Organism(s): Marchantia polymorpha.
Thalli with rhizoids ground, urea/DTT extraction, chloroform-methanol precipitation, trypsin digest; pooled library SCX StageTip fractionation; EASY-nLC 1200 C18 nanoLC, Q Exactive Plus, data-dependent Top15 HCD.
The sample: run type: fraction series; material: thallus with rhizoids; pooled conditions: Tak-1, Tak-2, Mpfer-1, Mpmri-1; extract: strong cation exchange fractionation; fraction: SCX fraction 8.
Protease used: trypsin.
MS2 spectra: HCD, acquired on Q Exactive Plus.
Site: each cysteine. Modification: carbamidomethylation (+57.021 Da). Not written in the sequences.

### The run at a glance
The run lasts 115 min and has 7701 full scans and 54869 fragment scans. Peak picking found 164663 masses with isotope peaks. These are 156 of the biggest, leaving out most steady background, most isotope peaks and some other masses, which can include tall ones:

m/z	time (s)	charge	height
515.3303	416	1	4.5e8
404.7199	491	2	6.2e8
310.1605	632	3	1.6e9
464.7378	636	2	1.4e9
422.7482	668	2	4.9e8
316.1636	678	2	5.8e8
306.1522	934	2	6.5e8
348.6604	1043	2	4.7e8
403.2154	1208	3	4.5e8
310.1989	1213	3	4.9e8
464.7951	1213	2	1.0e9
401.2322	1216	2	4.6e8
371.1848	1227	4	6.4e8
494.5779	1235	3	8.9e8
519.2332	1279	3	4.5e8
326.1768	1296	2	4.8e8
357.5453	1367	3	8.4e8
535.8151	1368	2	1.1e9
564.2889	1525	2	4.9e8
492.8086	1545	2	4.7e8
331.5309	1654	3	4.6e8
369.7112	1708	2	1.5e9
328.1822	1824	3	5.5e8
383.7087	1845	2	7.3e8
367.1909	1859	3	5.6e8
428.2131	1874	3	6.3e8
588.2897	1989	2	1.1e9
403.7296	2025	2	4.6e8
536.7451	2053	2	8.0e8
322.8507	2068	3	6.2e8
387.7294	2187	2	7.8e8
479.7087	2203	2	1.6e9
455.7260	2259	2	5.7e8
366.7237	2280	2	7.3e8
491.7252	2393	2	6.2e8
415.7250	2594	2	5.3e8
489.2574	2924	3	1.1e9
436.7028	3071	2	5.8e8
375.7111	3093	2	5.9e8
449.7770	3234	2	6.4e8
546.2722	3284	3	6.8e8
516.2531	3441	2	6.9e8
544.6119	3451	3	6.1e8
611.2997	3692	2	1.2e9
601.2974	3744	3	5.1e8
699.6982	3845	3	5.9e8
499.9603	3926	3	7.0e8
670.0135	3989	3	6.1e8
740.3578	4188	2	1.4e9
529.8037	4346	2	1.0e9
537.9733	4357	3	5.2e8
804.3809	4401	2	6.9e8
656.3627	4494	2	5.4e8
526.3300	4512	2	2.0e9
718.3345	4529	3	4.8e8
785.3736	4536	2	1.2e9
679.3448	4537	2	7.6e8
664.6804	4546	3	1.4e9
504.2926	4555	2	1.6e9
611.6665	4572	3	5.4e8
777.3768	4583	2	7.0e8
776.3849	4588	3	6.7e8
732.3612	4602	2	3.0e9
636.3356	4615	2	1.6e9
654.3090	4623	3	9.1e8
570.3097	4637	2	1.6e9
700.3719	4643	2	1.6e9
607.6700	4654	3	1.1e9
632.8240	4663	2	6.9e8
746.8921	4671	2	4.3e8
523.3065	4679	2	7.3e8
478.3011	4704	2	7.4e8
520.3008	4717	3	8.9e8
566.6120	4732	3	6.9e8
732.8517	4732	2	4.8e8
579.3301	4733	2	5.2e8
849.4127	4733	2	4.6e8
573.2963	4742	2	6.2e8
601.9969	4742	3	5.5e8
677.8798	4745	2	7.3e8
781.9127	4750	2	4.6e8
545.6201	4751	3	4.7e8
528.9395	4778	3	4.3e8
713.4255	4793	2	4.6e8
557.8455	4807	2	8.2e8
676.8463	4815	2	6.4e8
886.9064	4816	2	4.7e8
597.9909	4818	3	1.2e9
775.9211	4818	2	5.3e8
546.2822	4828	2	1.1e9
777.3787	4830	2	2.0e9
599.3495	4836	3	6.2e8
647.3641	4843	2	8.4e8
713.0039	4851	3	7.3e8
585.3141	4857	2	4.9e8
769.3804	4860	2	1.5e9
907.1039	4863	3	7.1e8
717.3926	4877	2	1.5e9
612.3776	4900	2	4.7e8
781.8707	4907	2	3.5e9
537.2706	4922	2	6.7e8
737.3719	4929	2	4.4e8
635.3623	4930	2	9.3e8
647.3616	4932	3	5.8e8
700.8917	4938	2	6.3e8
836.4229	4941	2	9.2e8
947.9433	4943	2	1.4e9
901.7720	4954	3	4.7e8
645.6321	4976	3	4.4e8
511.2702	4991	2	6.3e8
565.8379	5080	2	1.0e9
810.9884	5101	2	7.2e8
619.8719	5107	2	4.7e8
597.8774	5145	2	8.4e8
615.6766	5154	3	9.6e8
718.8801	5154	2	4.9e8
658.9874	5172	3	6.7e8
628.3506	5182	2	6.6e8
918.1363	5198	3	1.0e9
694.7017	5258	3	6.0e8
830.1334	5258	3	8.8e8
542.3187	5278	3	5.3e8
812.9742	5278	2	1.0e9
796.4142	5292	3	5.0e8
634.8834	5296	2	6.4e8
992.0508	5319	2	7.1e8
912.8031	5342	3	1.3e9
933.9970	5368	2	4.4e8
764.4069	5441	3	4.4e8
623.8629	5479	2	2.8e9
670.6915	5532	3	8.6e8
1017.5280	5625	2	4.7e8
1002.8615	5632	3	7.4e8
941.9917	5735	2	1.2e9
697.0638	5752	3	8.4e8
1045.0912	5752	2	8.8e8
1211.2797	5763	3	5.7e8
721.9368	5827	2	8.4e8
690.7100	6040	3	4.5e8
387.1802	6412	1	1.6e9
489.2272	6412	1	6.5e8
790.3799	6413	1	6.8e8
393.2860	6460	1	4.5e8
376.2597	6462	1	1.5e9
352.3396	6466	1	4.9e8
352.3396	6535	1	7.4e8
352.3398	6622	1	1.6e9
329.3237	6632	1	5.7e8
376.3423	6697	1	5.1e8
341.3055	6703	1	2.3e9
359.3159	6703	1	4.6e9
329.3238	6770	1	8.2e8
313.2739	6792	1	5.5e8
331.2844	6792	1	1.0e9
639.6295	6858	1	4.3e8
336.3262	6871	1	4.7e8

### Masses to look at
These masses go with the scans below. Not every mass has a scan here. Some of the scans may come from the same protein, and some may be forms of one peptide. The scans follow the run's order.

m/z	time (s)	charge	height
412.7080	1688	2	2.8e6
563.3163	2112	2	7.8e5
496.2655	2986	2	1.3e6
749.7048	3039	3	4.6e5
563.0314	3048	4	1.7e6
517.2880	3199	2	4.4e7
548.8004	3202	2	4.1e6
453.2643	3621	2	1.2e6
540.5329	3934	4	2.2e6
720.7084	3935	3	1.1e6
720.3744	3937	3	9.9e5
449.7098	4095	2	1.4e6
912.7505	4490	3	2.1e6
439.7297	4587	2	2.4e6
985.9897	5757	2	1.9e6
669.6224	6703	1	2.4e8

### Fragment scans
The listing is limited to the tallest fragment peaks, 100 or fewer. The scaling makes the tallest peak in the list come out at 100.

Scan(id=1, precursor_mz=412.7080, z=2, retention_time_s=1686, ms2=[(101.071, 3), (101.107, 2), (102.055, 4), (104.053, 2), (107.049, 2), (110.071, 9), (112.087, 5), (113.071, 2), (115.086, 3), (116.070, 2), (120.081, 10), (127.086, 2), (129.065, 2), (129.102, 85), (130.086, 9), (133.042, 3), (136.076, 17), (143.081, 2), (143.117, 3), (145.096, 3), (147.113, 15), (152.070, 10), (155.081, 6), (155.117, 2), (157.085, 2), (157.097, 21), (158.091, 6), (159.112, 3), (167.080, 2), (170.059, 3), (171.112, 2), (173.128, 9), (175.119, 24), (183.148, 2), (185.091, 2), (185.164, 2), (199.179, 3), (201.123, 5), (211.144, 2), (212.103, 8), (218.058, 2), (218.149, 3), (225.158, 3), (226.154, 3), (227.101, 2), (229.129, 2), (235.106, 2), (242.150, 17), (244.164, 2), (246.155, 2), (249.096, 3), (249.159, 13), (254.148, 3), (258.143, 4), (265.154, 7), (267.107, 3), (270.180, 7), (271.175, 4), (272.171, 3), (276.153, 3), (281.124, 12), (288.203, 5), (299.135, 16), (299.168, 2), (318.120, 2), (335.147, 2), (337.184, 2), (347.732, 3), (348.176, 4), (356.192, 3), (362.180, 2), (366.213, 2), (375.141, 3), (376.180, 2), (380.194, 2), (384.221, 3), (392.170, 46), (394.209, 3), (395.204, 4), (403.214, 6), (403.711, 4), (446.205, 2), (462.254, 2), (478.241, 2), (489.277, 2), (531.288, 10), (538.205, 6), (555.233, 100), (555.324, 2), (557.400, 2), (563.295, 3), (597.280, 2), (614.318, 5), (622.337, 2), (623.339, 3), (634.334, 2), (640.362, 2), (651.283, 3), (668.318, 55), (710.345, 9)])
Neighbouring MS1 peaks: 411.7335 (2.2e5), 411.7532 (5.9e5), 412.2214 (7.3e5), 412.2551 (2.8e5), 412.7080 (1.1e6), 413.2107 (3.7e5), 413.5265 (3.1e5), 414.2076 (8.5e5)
Putative peptide: GVIYGCR (secure, 99%)
Peaks accounted for: 112.09 is immonium R-NH3, 129.10 is a(2), 133.04 is immonium C(cam), 136.08 is immonium Y, 157.10 is b(2), 158.09 is y(1)-NH3, 175.12 is y(1), 218.06 is internal GC, 270.18 is b(3), 318.12 is y(2)-NH3, 335.15 is y(2), 375.14 is y(3)-NH3, 392.17 is y(3), 538.21 is y(4)-NH3, 555.23 is y(4), 668.32 is y(5)

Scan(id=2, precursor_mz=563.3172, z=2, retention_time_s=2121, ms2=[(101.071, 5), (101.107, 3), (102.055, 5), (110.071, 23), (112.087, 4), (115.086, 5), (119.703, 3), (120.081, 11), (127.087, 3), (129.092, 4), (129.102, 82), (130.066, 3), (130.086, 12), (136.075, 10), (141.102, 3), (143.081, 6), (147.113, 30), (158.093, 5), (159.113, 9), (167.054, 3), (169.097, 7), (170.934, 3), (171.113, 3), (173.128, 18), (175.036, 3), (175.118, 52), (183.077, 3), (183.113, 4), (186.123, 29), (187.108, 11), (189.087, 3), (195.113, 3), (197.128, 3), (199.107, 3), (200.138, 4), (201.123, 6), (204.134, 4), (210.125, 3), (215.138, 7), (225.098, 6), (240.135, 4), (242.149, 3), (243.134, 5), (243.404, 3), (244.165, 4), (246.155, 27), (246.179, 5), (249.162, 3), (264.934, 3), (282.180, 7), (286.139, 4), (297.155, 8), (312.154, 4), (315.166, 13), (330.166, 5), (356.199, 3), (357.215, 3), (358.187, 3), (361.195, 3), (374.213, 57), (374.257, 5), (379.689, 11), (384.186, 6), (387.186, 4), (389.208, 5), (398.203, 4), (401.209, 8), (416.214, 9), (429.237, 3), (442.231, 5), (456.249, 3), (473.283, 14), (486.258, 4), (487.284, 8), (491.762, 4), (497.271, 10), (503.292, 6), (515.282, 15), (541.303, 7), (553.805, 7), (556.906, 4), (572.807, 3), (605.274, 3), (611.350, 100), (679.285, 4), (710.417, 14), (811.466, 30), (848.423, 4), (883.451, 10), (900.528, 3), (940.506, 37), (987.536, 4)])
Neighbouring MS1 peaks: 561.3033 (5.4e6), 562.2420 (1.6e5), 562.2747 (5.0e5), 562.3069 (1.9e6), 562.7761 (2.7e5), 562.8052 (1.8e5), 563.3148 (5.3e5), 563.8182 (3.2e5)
Putative peptide: GKETVPLPER (secure, 99%)
Peaks accounted for: 101.11 is immonium K, 102.06 is immonium E, 112.09 is immonium R-NH3, 158.09 is y(1)-NH3, 169.10 is b(2)-NH3, 175.12 is y(1), 186.12 is b(2), 297.16 is b(3)-H2O, 312.15 is internal ETV-H2O, 315.17 is b(3), 330.17 is internal ETV, 384.19 is y(3)-NH3, 398.20 is b(4)-H2O, 401.21 is y(3), 416.21 is b(4), 487.28 is a(5), 497.27 is b(5)-H2O, 515.28 is b(5), 611.35 is y(5), 710.42 is y(6), 811.47 is y(7), 940.51 is y(8)

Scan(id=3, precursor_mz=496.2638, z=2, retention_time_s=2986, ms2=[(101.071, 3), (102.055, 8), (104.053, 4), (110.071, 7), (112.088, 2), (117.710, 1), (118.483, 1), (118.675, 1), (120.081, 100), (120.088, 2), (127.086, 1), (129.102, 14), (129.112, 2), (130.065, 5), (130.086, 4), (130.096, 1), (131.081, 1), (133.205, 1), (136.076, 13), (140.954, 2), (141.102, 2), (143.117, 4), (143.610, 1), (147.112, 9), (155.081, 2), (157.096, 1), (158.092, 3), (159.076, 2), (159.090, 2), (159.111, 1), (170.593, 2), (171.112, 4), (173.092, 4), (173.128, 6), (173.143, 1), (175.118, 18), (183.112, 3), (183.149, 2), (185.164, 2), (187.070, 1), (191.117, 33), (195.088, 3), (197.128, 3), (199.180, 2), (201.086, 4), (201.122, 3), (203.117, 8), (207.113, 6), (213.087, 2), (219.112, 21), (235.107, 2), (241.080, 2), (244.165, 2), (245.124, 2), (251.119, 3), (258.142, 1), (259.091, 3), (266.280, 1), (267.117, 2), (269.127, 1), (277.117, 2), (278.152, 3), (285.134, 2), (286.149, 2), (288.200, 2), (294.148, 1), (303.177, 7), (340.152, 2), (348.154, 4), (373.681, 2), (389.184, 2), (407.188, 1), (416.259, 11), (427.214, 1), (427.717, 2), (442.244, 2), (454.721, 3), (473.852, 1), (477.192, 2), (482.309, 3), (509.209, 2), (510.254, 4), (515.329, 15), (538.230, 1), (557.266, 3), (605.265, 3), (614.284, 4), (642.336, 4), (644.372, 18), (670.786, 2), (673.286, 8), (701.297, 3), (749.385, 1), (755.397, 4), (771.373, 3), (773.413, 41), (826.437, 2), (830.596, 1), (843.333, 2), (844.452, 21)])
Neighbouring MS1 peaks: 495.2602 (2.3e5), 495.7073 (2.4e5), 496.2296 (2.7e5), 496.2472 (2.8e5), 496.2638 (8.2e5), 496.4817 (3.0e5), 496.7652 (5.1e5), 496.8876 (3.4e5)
Putative peptide: FAEEVLQR (secure, 99%)
Peaks accounted for: 101.07 is immonium Q, 102.06 is immonium E, 112.09 is immonium R-NH3, 120.08 is immonium F, 129.11 is immonium R, 158.09 is y(1)-NH3, 173.09 is internal AE-CO, 175.12 is y(1), 191.12 is a(2), 201.09 is internal AE, 219.11 is b(2), 241.08 is internal EE-H2O, 259.09 is internal EE, 286.15 is y(2)-NH3, 303.18 is y(2), 348.15 is b(3), 416.26 is y(3), 477.19 is b(4), 515.33 is y(4), 644.37 is y(5), 755.40 is y(6)-H2O, 773.41 is y(6), 826.44 is y(7)-H2O, 844.45 is y(7)

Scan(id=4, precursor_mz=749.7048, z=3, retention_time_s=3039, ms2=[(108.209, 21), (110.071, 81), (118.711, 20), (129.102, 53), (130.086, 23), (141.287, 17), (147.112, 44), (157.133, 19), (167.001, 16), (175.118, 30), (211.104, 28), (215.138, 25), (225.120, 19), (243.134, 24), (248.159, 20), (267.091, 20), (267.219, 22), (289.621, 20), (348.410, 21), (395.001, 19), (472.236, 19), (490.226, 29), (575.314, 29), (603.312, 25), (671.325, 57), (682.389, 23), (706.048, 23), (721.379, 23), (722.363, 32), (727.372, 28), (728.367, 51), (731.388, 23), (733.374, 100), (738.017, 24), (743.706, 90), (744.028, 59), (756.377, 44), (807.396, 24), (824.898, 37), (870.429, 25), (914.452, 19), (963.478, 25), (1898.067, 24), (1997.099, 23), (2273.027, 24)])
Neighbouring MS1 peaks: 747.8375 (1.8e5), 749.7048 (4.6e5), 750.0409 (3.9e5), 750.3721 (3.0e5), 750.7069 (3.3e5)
Putative peptide: ELLNEHAVGPAM[Oxidation]VHPSETATK (secure, 99%)
Peaks accounted for: 110.07 is immonium H, 129.10 is y(1)-H2O, 130.09 is y(1)-NH3, 147.11 is y(1), 215.14 is a(2), 225.12 is b(2)-H2O, 243.13 is b(2), 248.16 is y(2), 671.33 is y(13)++, 728.37 is precursor-CH4SO+++, 733.37 is y(7), 743.71 is precursor-H2O+++, 744.03 is precursor-NH3+++, 756.38 is y(15)++, 807.40 is b(7), 824.90 is y(16)++, 870.43 is y(8), 963.48 is b(9)

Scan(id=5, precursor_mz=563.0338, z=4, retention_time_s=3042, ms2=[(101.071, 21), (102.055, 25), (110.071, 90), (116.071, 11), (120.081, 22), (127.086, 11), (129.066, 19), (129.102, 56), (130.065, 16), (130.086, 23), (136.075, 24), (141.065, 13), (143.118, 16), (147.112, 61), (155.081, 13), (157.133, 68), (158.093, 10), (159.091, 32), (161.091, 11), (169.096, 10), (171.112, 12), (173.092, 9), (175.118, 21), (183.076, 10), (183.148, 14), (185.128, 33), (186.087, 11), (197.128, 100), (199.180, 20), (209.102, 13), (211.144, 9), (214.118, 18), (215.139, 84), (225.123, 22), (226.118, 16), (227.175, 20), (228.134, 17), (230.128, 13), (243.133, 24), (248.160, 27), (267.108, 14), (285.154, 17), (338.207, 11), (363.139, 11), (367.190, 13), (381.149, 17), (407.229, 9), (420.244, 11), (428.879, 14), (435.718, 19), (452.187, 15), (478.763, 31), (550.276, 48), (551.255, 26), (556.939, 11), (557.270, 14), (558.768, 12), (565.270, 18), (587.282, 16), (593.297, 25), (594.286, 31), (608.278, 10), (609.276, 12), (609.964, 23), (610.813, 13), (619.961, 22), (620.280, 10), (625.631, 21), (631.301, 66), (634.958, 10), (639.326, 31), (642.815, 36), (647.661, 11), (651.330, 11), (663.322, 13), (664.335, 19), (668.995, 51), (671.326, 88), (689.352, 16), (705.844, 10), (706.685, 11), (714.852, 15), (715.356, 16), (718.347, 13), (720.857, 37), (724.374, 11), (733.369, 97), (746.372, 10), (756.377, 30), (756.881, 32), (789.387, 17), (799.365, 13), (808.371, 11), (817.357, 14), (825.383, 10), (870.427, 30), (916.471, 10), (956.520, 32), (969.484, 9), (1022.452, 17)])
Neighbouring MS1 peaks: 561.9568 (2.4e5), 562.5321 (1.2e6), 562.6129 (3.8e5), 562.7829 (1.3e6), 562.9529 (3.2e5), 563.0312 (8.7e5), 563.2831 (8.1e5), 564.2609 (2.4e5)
Putative peptide: ELLNEHAVGPAM[Oxidation]VHPSETATK isolated at M+2 (secure, 99%)
Peaks accounted for: 102.06 is a(1), 110.07 is immonium H, 116.07 is y(2)-NH3++, 127.09 is internal GP-CO, 129.10 is y(1)-H2O, 130.09 is y(1)-NH3, 143.12 is internal AV-CO, 147.11 is y(1), 155.08 is internal GP, 169.10 is internal PA, 171.11 is internal AV, 173.09 is internal TA, 199.18 is internal LL-CO, 209.10 is internal HA, 215.14 is a(2), 225.12 is b(2)-H2O, 226.12 is internal GPA, 227.18 is internal LL, 228.13 is internal LN, 243.13 is b(2), 248.16 is y(2), 267.11 is internal EH, 338.21 is b(3)-H2O, 363.14 is internal NEH-H2O, 367.19 is y(7)++, 381.15 is internal NEH, 420.24 is y(4), 428.88 is y(12)+++, 435.72 is y(8)++, 452.19 is internal NEHA, 550.28 is y(16)+++, 558.77 is y(10)++, 594.29 is y(11)++, 609.96 is b(17)+++, 610.81 is y(12)-CH4SO++, 631.30 is y(18)+++, 639.33 is y(13)-CH4SO++, 642.82 is y(12)++, 669.00 is y(19)+++, 671.33 is y(13)++, 706.69 is y(20)+++, 715.36 is y(7)-H2O, 718.35 is b(6)-H2O, 720.86 is y(14)++, 724.37 is y(15)-CH4SO++, 733.37 is y(7), 756.38 is y(15)++, 756.88 is y(15)++ iso1, 789.39 is b(7)-H2O, 870.43 is y(8)

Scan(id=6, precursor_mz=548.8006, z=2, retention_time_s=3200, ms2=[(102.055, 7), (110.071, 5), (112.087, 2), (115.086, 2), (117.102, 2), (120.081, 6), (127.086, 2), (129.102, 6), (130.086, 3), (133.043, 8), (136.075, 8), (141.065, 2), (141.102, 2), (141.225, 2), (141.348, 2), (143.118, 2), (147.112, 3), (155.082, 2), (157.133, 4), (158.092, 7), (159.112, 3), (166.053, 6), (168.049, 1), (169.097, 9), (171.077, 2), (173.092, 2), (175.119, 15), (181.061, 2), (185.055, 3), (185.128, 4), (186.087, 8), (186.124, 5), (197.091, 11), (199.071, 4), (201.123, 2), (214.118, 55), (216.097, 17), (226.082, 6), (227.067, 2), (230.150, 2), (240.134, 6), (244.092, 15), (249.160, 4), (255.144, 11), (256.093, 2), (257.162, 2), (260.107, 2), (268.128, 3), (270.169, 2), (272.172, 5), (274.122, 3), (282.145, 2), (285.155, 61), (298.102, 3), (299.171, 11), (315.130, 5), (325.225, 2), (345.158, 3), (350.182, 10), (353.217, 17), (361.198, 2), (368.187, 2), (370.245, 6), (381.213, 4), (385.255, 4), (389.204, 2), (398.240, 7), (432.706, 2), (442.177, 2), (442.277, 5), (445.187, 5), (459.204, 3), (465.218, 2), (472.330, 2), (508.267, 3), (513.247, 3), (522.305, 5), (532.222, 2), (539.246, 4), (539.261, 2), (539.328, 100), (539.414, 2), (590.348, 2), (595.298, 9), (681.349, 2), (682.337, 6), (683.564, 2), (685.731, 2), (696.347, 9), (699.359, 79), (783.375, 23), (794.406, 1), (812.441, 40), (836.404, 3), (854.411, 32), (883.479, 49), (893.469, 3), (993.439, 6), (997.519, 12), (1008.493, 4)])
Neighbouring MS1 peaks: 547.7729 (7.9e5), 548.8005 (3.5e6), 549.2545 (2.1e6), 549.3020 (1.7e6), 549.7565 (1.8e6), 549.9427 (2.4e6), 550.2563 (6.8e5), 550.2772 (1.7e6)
Putative peptide: VNALCPGPLR (secure, 98%)
Peaks accounted for: 112.09 is immonium R-NH3, 127.09 is internal PG-CO, 133.04 is immonium C(cam), 155.08 is internal PG, 157.13 is internal AL-CO, 158.09 is y(1)-NH3, 175.12 is y(1), 185.13 is internal AL, 186.09 is internal NA, 186.12 is a(2), 197.09 is b(2)-NH3, 214.12 is b(2), 257.16 is a(3), 268.13 is b(3)-NH3, 270.17 is y(5)++, 274.12 is internal LC, 285.16 is b(3), 299.17 is internal NAL, 345.16 is internal ALC, 350.18 is y(6)++, 370.25 is a(4), 381.21 is b(4)-NH3, 385.26 is y(3), 398.24 is b(4), 442.28 is y(4), 459.20 is internal NALC, 522.31 is y(5)-NH3, 539.33 is y(5), 682.34 is y(6)-NH3, 699.36 is y(6), 812.44 is y(7), 883.48 is y(8), 997.52 is y(9)
Likely interfering peptide: NEASTSFWR, 2+, precursor 549.25. Ions: 244.09 is b(2), 315.13 is b(3), 361.20 is y(2), 508.27 is y(3), 595.30 is y(4), 696.35 is y(5), 783.38 is y(6), 854.41 is y(7)

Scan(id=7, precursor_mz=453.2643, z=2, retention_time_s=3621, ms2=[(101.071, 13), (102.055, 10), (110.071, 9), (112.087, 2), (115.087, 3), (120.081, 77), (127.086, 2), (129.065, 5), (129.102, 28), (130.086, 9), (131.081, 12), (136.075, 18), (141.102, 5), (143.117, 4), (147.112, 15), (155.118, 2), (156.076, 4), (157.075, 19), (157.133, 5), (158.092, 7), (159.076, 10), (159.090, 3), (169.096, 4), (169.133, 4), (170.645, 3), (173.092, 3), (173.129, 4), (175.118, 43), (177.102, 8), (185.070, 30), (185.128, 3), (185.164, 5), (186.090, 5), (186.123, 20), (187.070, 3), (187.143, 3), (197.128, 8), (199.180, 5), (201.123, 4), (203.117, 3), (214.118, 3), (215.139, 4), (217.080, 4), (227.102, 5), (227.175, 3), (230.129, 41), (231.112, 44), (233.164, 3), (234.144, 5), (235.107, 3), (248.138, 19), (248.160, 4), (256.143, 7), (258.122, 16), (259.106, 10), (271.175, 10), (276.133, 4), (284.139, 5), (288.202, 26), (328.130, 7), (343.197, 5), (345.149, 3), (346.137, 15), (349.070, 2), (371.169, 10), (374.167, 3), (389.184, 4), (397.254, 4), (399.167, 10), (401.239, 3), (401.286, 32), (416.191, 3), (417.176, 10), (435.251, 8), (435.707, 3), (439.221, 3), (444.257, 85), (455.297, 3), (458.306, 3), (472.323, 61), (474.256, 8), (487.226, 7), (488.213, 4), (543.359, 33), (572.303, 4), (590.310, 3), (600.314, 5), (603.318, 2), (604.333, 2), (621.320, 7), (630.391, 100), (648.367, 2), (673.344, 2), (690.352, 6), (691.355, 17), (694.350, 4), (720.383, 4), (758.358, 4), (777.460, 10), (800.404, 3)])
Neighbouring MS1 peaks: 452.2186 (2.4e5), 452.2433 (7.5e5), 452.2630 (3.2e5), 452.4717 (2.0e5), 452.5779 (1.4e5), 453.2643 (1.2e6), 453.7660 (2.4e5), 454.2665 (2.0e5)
Putative peptide: QFSAAILR (secure, 99%)
Peaks accounted for: 101.07 is a(1), 112.09 is immonium R-NH3, 120.08 is immonium F, 131.08 is internal SA-CO, 157.13 is internal AI-CO, 158.09 is y(1)-NH3, 159.08 is internal SA, 175.12 is y(1), 185.13 is internal AI, 199.18 is internal IL-CO, 227.18 is internal IL, 235.11 is internal FS, 248.14 is a(2), 258.12 is b(2)-H2O, 259.11 is b(2)-NH3, 271.18 is y(2)-NH3, 276.13 is b(2), 288.20 is y(2), 343.20 is internal SAAI, 346.14 is b(3)-NH3, 401.29 is y(3), 416.19 is b(4)-H2O, 417.18 is b(4)-NH3, 444.26 is precursor-H2O++, 455.30 is y(4)-NH3, 472.32 is y(4), 487.23 is b(5)-H2O, 488.21 is b(5)-NH3, 543.36 is y(5), 600.31 is b(6)-H2O, 630.39 is y(6), 777.46 is y(7)

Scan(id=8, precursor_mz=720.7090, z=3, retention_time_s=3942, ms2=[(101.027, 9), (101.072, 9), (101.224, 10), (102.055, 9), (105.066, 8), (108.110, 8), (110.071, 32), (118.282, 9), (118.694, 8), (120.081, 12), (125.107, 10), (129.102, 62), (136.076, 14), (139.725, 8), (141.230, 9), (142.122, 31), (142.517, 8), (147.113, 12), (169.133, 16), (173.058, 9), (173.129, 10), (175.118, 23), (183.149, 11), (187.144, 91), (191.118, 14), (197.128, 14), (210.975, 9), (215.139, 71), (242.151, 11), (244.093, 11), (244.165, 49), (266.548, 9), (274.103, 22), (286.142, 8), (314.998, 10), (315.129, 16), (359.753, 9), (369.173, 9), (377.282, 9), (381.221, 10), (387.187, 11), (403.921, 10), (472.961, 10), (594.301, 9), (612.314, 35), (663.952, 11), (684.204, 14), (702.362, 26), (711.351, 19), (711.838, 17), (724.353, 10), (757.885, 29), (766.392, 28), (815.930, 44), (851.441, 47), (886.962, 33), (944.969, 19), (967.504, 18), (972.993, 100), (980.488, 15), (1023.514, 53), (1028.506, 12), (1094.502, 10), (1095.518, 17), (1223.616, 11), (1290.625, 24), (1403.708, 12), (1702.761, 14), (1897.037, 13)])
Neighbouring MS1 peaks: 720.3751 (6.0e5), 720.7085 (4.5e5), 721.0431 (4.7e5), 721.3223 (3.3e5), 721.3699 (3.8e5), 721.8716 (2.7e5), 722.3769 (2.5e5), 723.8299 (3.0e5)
Putative peptide: LTGDAAVQLGEHGSIESLHPK isolated at M+1 (secure, 99%)
Peaks accounted for: 101.07 is immonium Q, 102.06 is immonium E, 110.07 is immonium H, 129.10 is y(1)-H2O, 147.11 is y(1), 187.14 is a(2), 191.12 is y(3)++, 197.13 is b(2)-H2O, 215.14 is b(2), 242.15 is internal QL, 244.09 is internal GDA, 244.17 is y(2), 274.10 is internal TGD, 315.13 is internal GDAA, 369.17 is b(4)-H2O, 381.22 is y(3), 387.19 is b(4), 702.36 is y(13)++, 757.89 is y(14)-NH3++, 766.39 is y(14)++, 815.93 is y(15)++, 851.44 is y(16)++, 886.96 is y(17)++, 967.50 is y(9), 972.99 is y(19)++, 1023.51 is y(20)++, 1290.63 is y(12), 1403.71 is y(13)

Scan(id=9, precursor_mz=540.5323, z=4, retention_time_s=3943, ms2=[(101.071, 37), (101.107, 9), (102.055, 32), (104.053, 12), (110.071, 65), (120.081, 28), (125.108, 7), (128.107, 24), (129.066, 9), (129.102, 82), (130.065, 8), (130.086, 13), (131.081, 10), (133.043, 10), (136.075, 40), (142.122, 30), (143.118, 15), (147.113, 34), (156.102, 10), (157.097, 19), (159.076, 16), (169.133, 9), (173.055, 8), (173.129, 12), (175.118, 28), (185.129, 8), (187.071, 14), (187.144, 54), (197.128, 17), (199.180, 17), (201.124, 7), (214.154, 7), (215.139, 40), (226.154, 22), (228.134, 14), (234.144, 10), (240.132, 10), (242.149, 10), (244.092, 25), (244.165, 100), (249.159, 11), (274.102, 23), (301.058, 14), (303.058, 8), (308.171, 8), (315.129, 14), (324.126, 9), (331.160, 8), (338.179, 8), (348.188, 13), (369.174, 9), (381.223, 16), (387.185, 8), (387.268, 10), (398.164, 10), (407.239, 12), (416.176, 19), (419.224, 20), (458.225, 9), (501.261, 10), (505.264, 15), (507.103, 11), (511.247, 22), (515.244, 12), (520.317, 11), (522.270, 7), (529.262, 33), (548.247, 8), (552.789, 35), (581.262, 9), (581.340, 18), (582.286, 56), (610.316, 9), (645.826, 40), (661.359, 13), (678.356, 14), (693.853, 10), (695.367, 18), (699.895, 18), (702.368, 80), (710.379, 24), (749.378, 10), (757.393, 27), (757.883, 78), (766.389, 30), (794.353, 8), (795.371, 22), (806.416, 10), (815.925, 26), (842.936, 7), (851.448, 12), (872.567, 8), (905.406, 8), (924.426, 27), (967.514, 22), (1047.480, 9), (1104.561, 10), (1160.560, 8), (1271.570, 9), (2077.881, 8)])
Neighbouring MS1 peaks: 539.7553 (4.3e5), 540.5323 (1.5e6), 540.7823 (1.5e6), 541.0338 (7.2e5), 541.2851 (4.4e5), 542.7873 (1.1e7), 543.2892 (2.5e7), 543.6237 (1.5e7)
Putative peptide: LTGDAAVQLGEHGSIESLHPK (secure, 99%)
Peaks accounted for: 101.07 is immonium Q, 101.11 is immonium K, 102.06 is immonium E, 110.07 is immonium H, 129.10 is y(1)-H2O, 130.09 is y(1)-NH3, 131.08 is internal TG-CO, 147.11 is y(1), 159.08 is internal TG, 173.06 is internal GD, 173.13 is internal SI-CO, 187.07 is internal DA, 187.14 is a(2), 197.13 is b(2)-H2O, 201.12 is internal SI, 214.15 is internal QL-CO, 215.14 is b(2), 226.15 is y(2)-H2O, 228.13 is internal VQ, 242.15 is internal QL, 244.09 is internal GDA, 244.17 is y(2), 274.10 is internal TGD, 315.13 is internal GDAA, 338.18 is internal SLH, 369.17 is b(4)-H2O, 381.22 is y(3), 387.19 is b(4), 458.23 is b(5), 501.26 is a(6), 511.25 is b(6)-H2O, 529.26 is b(6), 552.79 is y(10)++, 581.34 is y(5), 610.32 is b(7)-H2O, 645.83 is y(12)++, 693.85 is y(13)-NH3++, 702.37 is y(13)++, 710.38 is y(6), 757.39 is y(14)-H2O++, 757.88 is y(14)-NH3++, 766.39 is y(14)++, 815.93 is y(15)++, 842.94 is y(16)-NH3++, 851.45 is y(16)++, 967.51 is y(9), 1104.56 is y(10)

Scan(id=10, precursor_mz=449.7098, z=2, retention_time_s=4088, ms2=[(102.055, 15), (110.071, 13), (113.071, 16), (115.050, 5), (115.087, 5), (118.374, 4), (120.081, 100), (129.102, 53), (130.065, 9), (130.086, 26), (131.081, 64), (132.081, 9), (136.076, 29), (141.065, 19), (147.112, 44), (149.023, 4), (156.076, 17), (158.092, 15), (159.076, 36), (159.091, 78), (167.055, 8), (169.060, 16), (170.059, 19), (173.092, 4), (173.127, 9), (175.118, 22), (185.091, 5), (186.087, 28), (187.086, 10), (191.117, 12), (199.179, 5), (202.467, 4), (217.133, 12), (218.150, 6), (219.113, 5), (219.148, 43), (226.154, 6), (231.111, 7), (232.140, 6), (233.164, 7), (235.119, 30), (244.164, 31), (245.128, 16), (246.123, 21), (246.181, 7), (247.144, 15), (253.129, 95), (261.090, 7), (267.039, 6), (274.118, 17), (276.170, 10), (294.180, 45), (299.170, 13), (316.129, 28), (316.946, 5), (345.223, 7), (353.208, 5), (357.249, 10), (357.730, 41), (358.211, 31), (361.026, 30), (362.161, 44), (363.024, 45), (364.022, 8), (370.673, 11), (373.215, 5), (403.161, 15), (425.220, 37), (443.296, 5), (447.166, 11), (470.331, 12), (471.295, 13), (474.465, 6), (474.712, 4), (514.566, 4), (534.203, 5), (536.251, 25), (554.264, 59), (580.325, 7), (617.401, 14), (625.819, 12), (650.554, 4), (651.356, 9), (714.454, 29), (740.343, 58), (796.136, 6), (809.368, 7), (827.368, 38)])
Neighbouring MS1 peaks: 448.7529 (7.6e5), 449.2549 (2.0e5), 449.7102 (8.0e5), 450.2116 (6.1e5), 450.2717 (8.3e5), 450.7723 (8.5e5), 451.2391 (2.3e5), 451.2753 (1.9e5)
Putative peptide: ASWEMFK (secure, 99%)
Peaks accounted for: 102.06 is immonium E, 120.08 is immonium F, 129.10 is y(1)-H2O, 130.09 is y(1)-NH3, 131.08 is a(2), 141.07 is b(2)-H2O, 147.11 is y(1), 159.08 is b(2), 159.09 is immonium W, 276.17 is y(2)-H2O, 294.18 is y(2), 362.16 is y(5)-NH3++, 370.67 is y(5)++, 403.16 is internal SWE, 425.22 is y(3), 447.17 is internal WEM, 534.20 is internal SWEM, 536.25 is y(4)-H2O, 554.26 is y(4), 740.34 is y(5), 809.37 is y(6)-H2O, 827.37 is y(6)

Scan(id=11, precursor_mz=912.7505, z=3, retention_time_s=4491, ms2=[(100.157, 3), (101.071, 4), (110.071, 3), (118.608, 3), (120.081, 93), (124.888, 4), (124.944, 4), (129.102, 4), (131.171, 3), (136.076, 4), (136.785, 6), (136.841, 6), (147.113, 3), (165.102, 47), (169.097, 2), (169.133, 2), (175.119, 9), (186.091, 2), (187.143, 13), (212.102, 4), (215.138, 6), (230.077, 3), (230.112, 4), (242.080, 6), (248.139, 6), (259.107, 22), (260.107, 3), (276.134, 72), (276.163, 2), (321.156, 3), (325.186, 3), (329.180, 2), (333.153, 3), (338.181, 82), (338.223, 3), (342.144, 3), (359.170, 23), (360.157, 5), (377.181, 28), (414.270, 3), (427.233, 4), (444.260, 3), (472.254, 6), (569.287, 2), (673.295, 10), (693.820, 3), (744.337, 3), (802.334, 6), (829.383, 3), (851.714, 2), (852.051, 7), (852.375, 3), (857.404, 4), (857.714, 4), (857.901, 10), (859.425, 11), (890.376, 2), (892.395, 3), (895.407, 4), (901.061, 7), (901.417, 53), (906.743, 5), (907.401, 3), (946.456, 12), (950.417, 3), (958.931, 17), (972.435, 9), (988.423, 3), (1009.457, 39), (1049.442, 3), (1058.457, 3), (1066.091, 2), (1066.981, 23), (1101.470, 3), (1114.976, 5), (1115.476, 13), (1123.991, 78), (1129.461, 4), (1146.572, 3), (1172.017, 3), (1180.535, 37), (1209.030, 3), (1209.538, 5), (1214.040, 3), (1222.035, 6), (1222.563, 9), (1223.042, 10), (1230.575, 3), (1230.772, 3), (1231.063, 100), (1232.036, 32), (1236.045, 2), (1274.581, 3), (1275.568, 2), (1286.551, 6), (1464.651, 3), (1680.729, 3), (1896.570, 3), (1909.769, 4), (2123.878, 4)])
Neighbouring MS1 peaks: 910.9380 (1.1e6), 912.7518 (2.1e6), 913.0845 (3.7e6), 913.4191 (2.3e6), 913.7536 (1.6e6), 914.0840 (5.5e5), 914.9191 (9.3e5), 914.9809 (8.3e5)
Putative peptide: FQTINDTDSGGLTREEGIEYGDYR (secure, 99%)
Peaks accounted for: 101.07 is immonium Q, 120.08 is immonium F, 136.08 is immonium Y, 175.12 is y(1), 187.14 is internal TI-CO, 212.10 is internal QT-H2O, 215.14 is internal TI, 230.08 is internal ND, 230.11 is internal QT, 248.14 is a(2), 259.11 is b(2)-NH3, 276.13 is b(2), 321.16 is y(2)-NH3, 329.18 is internal TIN, 338.18 is y(2), 359.17 is b(3)-H2O, 360.16 is b(3)-NH3, 377.18 is b(3), 472.25 is b(4)-H2O, 673.30 is y(5), 693.82 is y(11)++, 744.34 is y(12)++, 802.33 is y(6), 829.38 is y(14)++, 857.90 is y(15)++, 901.42 is y(16)++, 906.74 is precursor-H2O+++, 950.42 is y(17)-NH3++, 958.93 is y(17)++, 972.44 is y(8), 1009.46 is y(18)++, 1058.46 is y(19)-NH3++, 1066.98 is y(19)++, 1101.47 is y(9), 1114.98 is y(20)-H2O++, 1115.48 is y(20)-NH3++, 1123.99 is y(20)++, 1172.02 is y(21)-NH3++, 1180.54 is y(21)++, 1222.04 is y(22)-H2O++, 1231.06 is y(22)++

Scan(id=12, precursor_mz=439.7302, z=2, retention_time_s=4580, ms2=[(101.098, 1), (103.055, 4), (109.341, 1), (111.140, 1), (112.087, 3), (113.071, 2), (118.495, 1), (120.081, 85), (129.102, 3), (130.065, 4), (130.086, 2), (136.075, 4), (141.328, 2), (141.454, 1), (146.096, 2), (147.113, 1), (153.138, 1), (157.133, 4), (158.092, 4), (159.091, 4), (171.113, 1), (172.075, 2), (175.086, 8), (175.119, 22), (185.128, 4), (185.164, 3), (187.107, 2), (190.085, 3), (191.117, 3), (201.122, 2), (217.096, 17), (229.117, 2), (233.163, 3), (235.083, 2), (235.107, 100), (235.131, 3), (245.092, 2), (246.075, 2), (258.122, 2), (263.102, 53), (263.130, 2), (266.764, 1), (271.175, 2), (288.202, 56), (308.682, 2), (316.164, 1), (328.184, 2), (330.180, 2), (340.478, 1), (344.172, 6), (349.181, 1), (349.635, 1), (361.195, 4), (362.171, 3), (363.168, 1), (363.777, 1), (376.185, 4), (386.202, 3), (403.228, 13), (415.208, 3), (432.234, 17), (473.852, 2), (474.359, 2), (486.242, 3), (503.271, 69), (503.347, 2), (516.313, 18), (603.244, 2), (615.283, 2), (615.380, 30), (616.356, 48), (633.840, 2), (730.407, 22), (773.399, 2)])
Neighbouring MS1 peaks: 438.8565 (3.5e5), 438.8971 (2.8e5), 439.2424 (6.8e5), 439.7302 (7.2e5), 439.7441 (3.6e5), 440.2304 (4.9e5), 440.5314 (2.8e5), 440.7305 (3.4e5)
Putative peptide: DFIAAWR (secure, 99%)
Peaks accounted for: 112.09 is immonium R-NH3, 120.08 is immonium F, 157.13 is internal IA-CO, 158.09 is y(1)-NH3, 159.09 is immonium W, 175.12 is y(1), 185.13 is internal IA, 235.11 is a(2), 245.09 is b(2)-H2O, 258.12 is internal AW, 263.10 is b(2), 308.68 is y(5)++, 344.17 is y(2)-NH3, 361.20 is y(2), 376.19 is b(3), 415.21 is y(3)-NH3, 432.23 is y(3), 486.24 is y(4)-NH3, 503.27 is y(4), 616.36 is y(5)

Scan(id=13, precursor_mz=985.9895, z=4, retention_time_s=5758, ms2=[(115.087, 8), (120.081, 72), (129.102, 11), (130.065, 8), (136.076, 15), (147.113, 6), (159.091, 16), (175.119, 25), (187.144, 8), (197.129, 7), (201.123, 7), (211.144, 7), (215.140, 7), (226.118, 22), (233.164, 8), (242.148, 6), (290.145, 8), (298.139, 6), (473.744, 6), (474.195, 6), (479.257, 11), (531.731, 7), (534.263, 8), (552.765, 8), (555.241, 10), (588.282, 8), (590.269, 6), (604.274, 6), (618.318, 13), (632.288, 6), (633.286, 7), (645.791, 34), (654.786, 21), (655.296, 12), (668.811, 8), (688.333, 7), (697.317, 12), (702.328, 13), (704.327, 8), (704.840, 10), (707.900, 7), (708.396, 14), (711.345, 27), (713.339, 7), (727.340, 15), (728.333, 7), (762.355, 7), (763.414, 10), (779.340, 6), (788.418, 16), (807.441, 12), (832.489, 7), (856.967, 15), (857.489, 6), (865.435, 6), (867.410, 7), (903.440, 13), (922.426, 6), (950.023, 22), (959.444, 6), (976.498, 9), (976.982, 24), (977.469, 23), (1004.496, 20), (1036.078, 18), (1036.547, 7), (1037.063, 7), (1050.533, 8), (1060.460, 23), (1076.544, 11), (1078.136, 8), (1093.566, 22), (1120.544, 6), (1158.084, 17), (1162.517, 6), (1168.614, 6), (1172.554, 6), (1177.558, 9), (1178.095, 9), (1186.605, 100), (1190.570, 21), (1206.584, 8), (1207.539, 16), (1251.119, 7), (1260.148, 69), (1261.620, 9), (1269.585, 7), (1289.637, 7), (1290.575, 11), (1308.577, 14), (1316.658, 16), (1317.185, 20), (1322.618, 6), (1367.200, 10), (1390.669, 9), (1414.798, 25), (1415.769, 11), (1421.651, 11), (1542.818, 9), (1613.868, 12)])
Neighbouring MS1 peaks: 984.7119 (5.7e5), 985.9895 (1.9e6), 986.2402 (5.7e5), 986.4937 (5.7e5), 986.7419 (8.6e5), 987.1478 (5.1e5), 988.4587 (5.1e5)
Putative peptide: LDAPHPDEGQFTLFGEDTAWVAQPLKDESGLSLLSR isolated at M+1 (probable, 90%)
Peaks accounted for: 120.08 is immonium F, 159.09 is immonium W, 175.12 is y(1), 187.14 is internal TL-CO, 197.13 is internal TL-H2O, 201.12 is a(2), 211.14 is internal PL, 215.14 is internal TL, 226.12 is internal QP, 474.20 is internal DTAW, 534.26 is b(5), 604.27 is b(11)++, 645.79 is b(12)-H2O++, 654.79 is b(12)++, 702.33 is b(13)-H2O++, 707.90 is y(13)++, 708.40 is y(13)++ iso1, 711.35 is b(13)++, 728.33 is b(7)-H2O, 763.41 is y(14)-NH3++, 807.44 is y(15)++, 832.49 is y(8), 856.97 is y(16)++, 950.02 is y(17)++, 1036.08 is y(19)++, 1060.46 is b(10), 1076.54 is y(10), 1093.57 is y(20)++, 1158.08 is y(21)++, 1178.10 is y(22)-NH3++, 1186.61 is y(22)++, 1190.57 is b(22)-H2O++, 1207.54 is b(11), 1251.12 is y(23)-H2O++, 1260.15 is y(23)++, 1290.58 is b(12)-H2O, 1308.58 is b(12), 1316.66 is y(24)++, 1367.20 is y(25)++, 1414.80 is y(13), 1421.65 is b(13), 1542.82 is y(14), 1613.87 is y(15)

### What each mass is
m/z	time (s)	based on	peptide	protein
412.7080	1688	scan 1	GVIYGCR	Uncharacterized protein (A0AAF6AND1)
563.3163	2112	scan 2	GKETVPLPER	UDP-glucose 4-epimerase (A0A176WTH9)
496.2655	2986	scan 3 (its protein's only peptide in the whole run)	FAEEVLQR	Trafficking protein particle complex subunit (A0A176WU32) (rests on one peptide)
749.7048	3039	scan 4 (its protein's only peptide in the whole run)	ELLNEHAVGPAM[Oxidation]VHPSETATK	Major facilitator superfamily (MFS) profile domain-containing protein (A0A176W0K9) (rests on one peptide)
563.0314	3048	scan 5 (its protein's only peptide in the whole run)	ELLNEHAVGPAM[Oxidation]VHPSETATK isolated at M+2	Major facilitator superfamily (MFS) profile domain-containing protein (A0A176W0K9) (rests on one peptide)
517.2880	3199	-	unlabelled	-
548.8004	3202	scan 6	VNALCPGPLR	Uncharacterized protein (A0AAF6AND1)
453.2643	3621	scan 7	QFSAAILR	UDP-glucose 4-epimerase (A0A176WTH9)
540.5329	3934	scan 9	LTGDAAVQLGEHGSIESLHPK	Globin domain-containing protein (A0A176WLI6)
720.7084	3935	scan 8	LTGDAAVQLGEHGSIESLHPK isolated at M+1	Globin domain-containing protein (A0A176WLI6)
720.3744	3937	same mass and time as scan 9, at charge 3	LTGDAAVQLGEHGSIESLHPK	Globin domain-containing protein (A0A176WLI6)
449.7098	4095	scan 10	ASWEMFK	Globin domain-containing protein (A0A176WLI6)
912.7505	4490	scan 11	FQTINDTDSGGLTREEGIEYGDYR	Uncharacterized protein (A0AAF6AND1)
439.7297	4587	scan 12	DFIAAWR	UDP-glucose 4-epimerase (A0A176WTH9)
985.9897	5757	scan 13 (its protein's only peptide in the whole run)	LDAPHPDEGQFTLFGEDTAWVAQPLKDESGLSLLSR isolated at M+1	Major facilitator superfamily (MFS) profile domain-containing protein (A0A176W0K9) (rests on one peptide)
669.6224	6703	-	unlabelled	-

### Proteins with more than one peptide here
- Scans 1, 6 and 11: 3 peptides of Uncharacterized protein (Mp_1g09720, A0AAF6AND1). These scans cover residues 24-47, 170-176 and 234-243 of its 309 residues.
- Scans 2, 7 and 12: 3 peptides of UDP-glucose 4-epimerase (AXG93_4225s1290, A0A176WTH9). These scans cover residues 25-34, 210-217 and 312-318 of its 383 residues.
- Scans 4, 5 and 13: 2 peptides of Major facilitator superfamily (MFS) profile domain-containing protein (AXG93_4542s1250, A0A176W0K9). These scans cover residues 245-280 and 468-488 of its 738 residues.
- Scans 8, 9 and 10: 2 peptides of Globin domain-containing protein (AXG93_3822s1490, A0A176WLI6). These scans cover residues 36-42 and 93-113 of its 192 residues.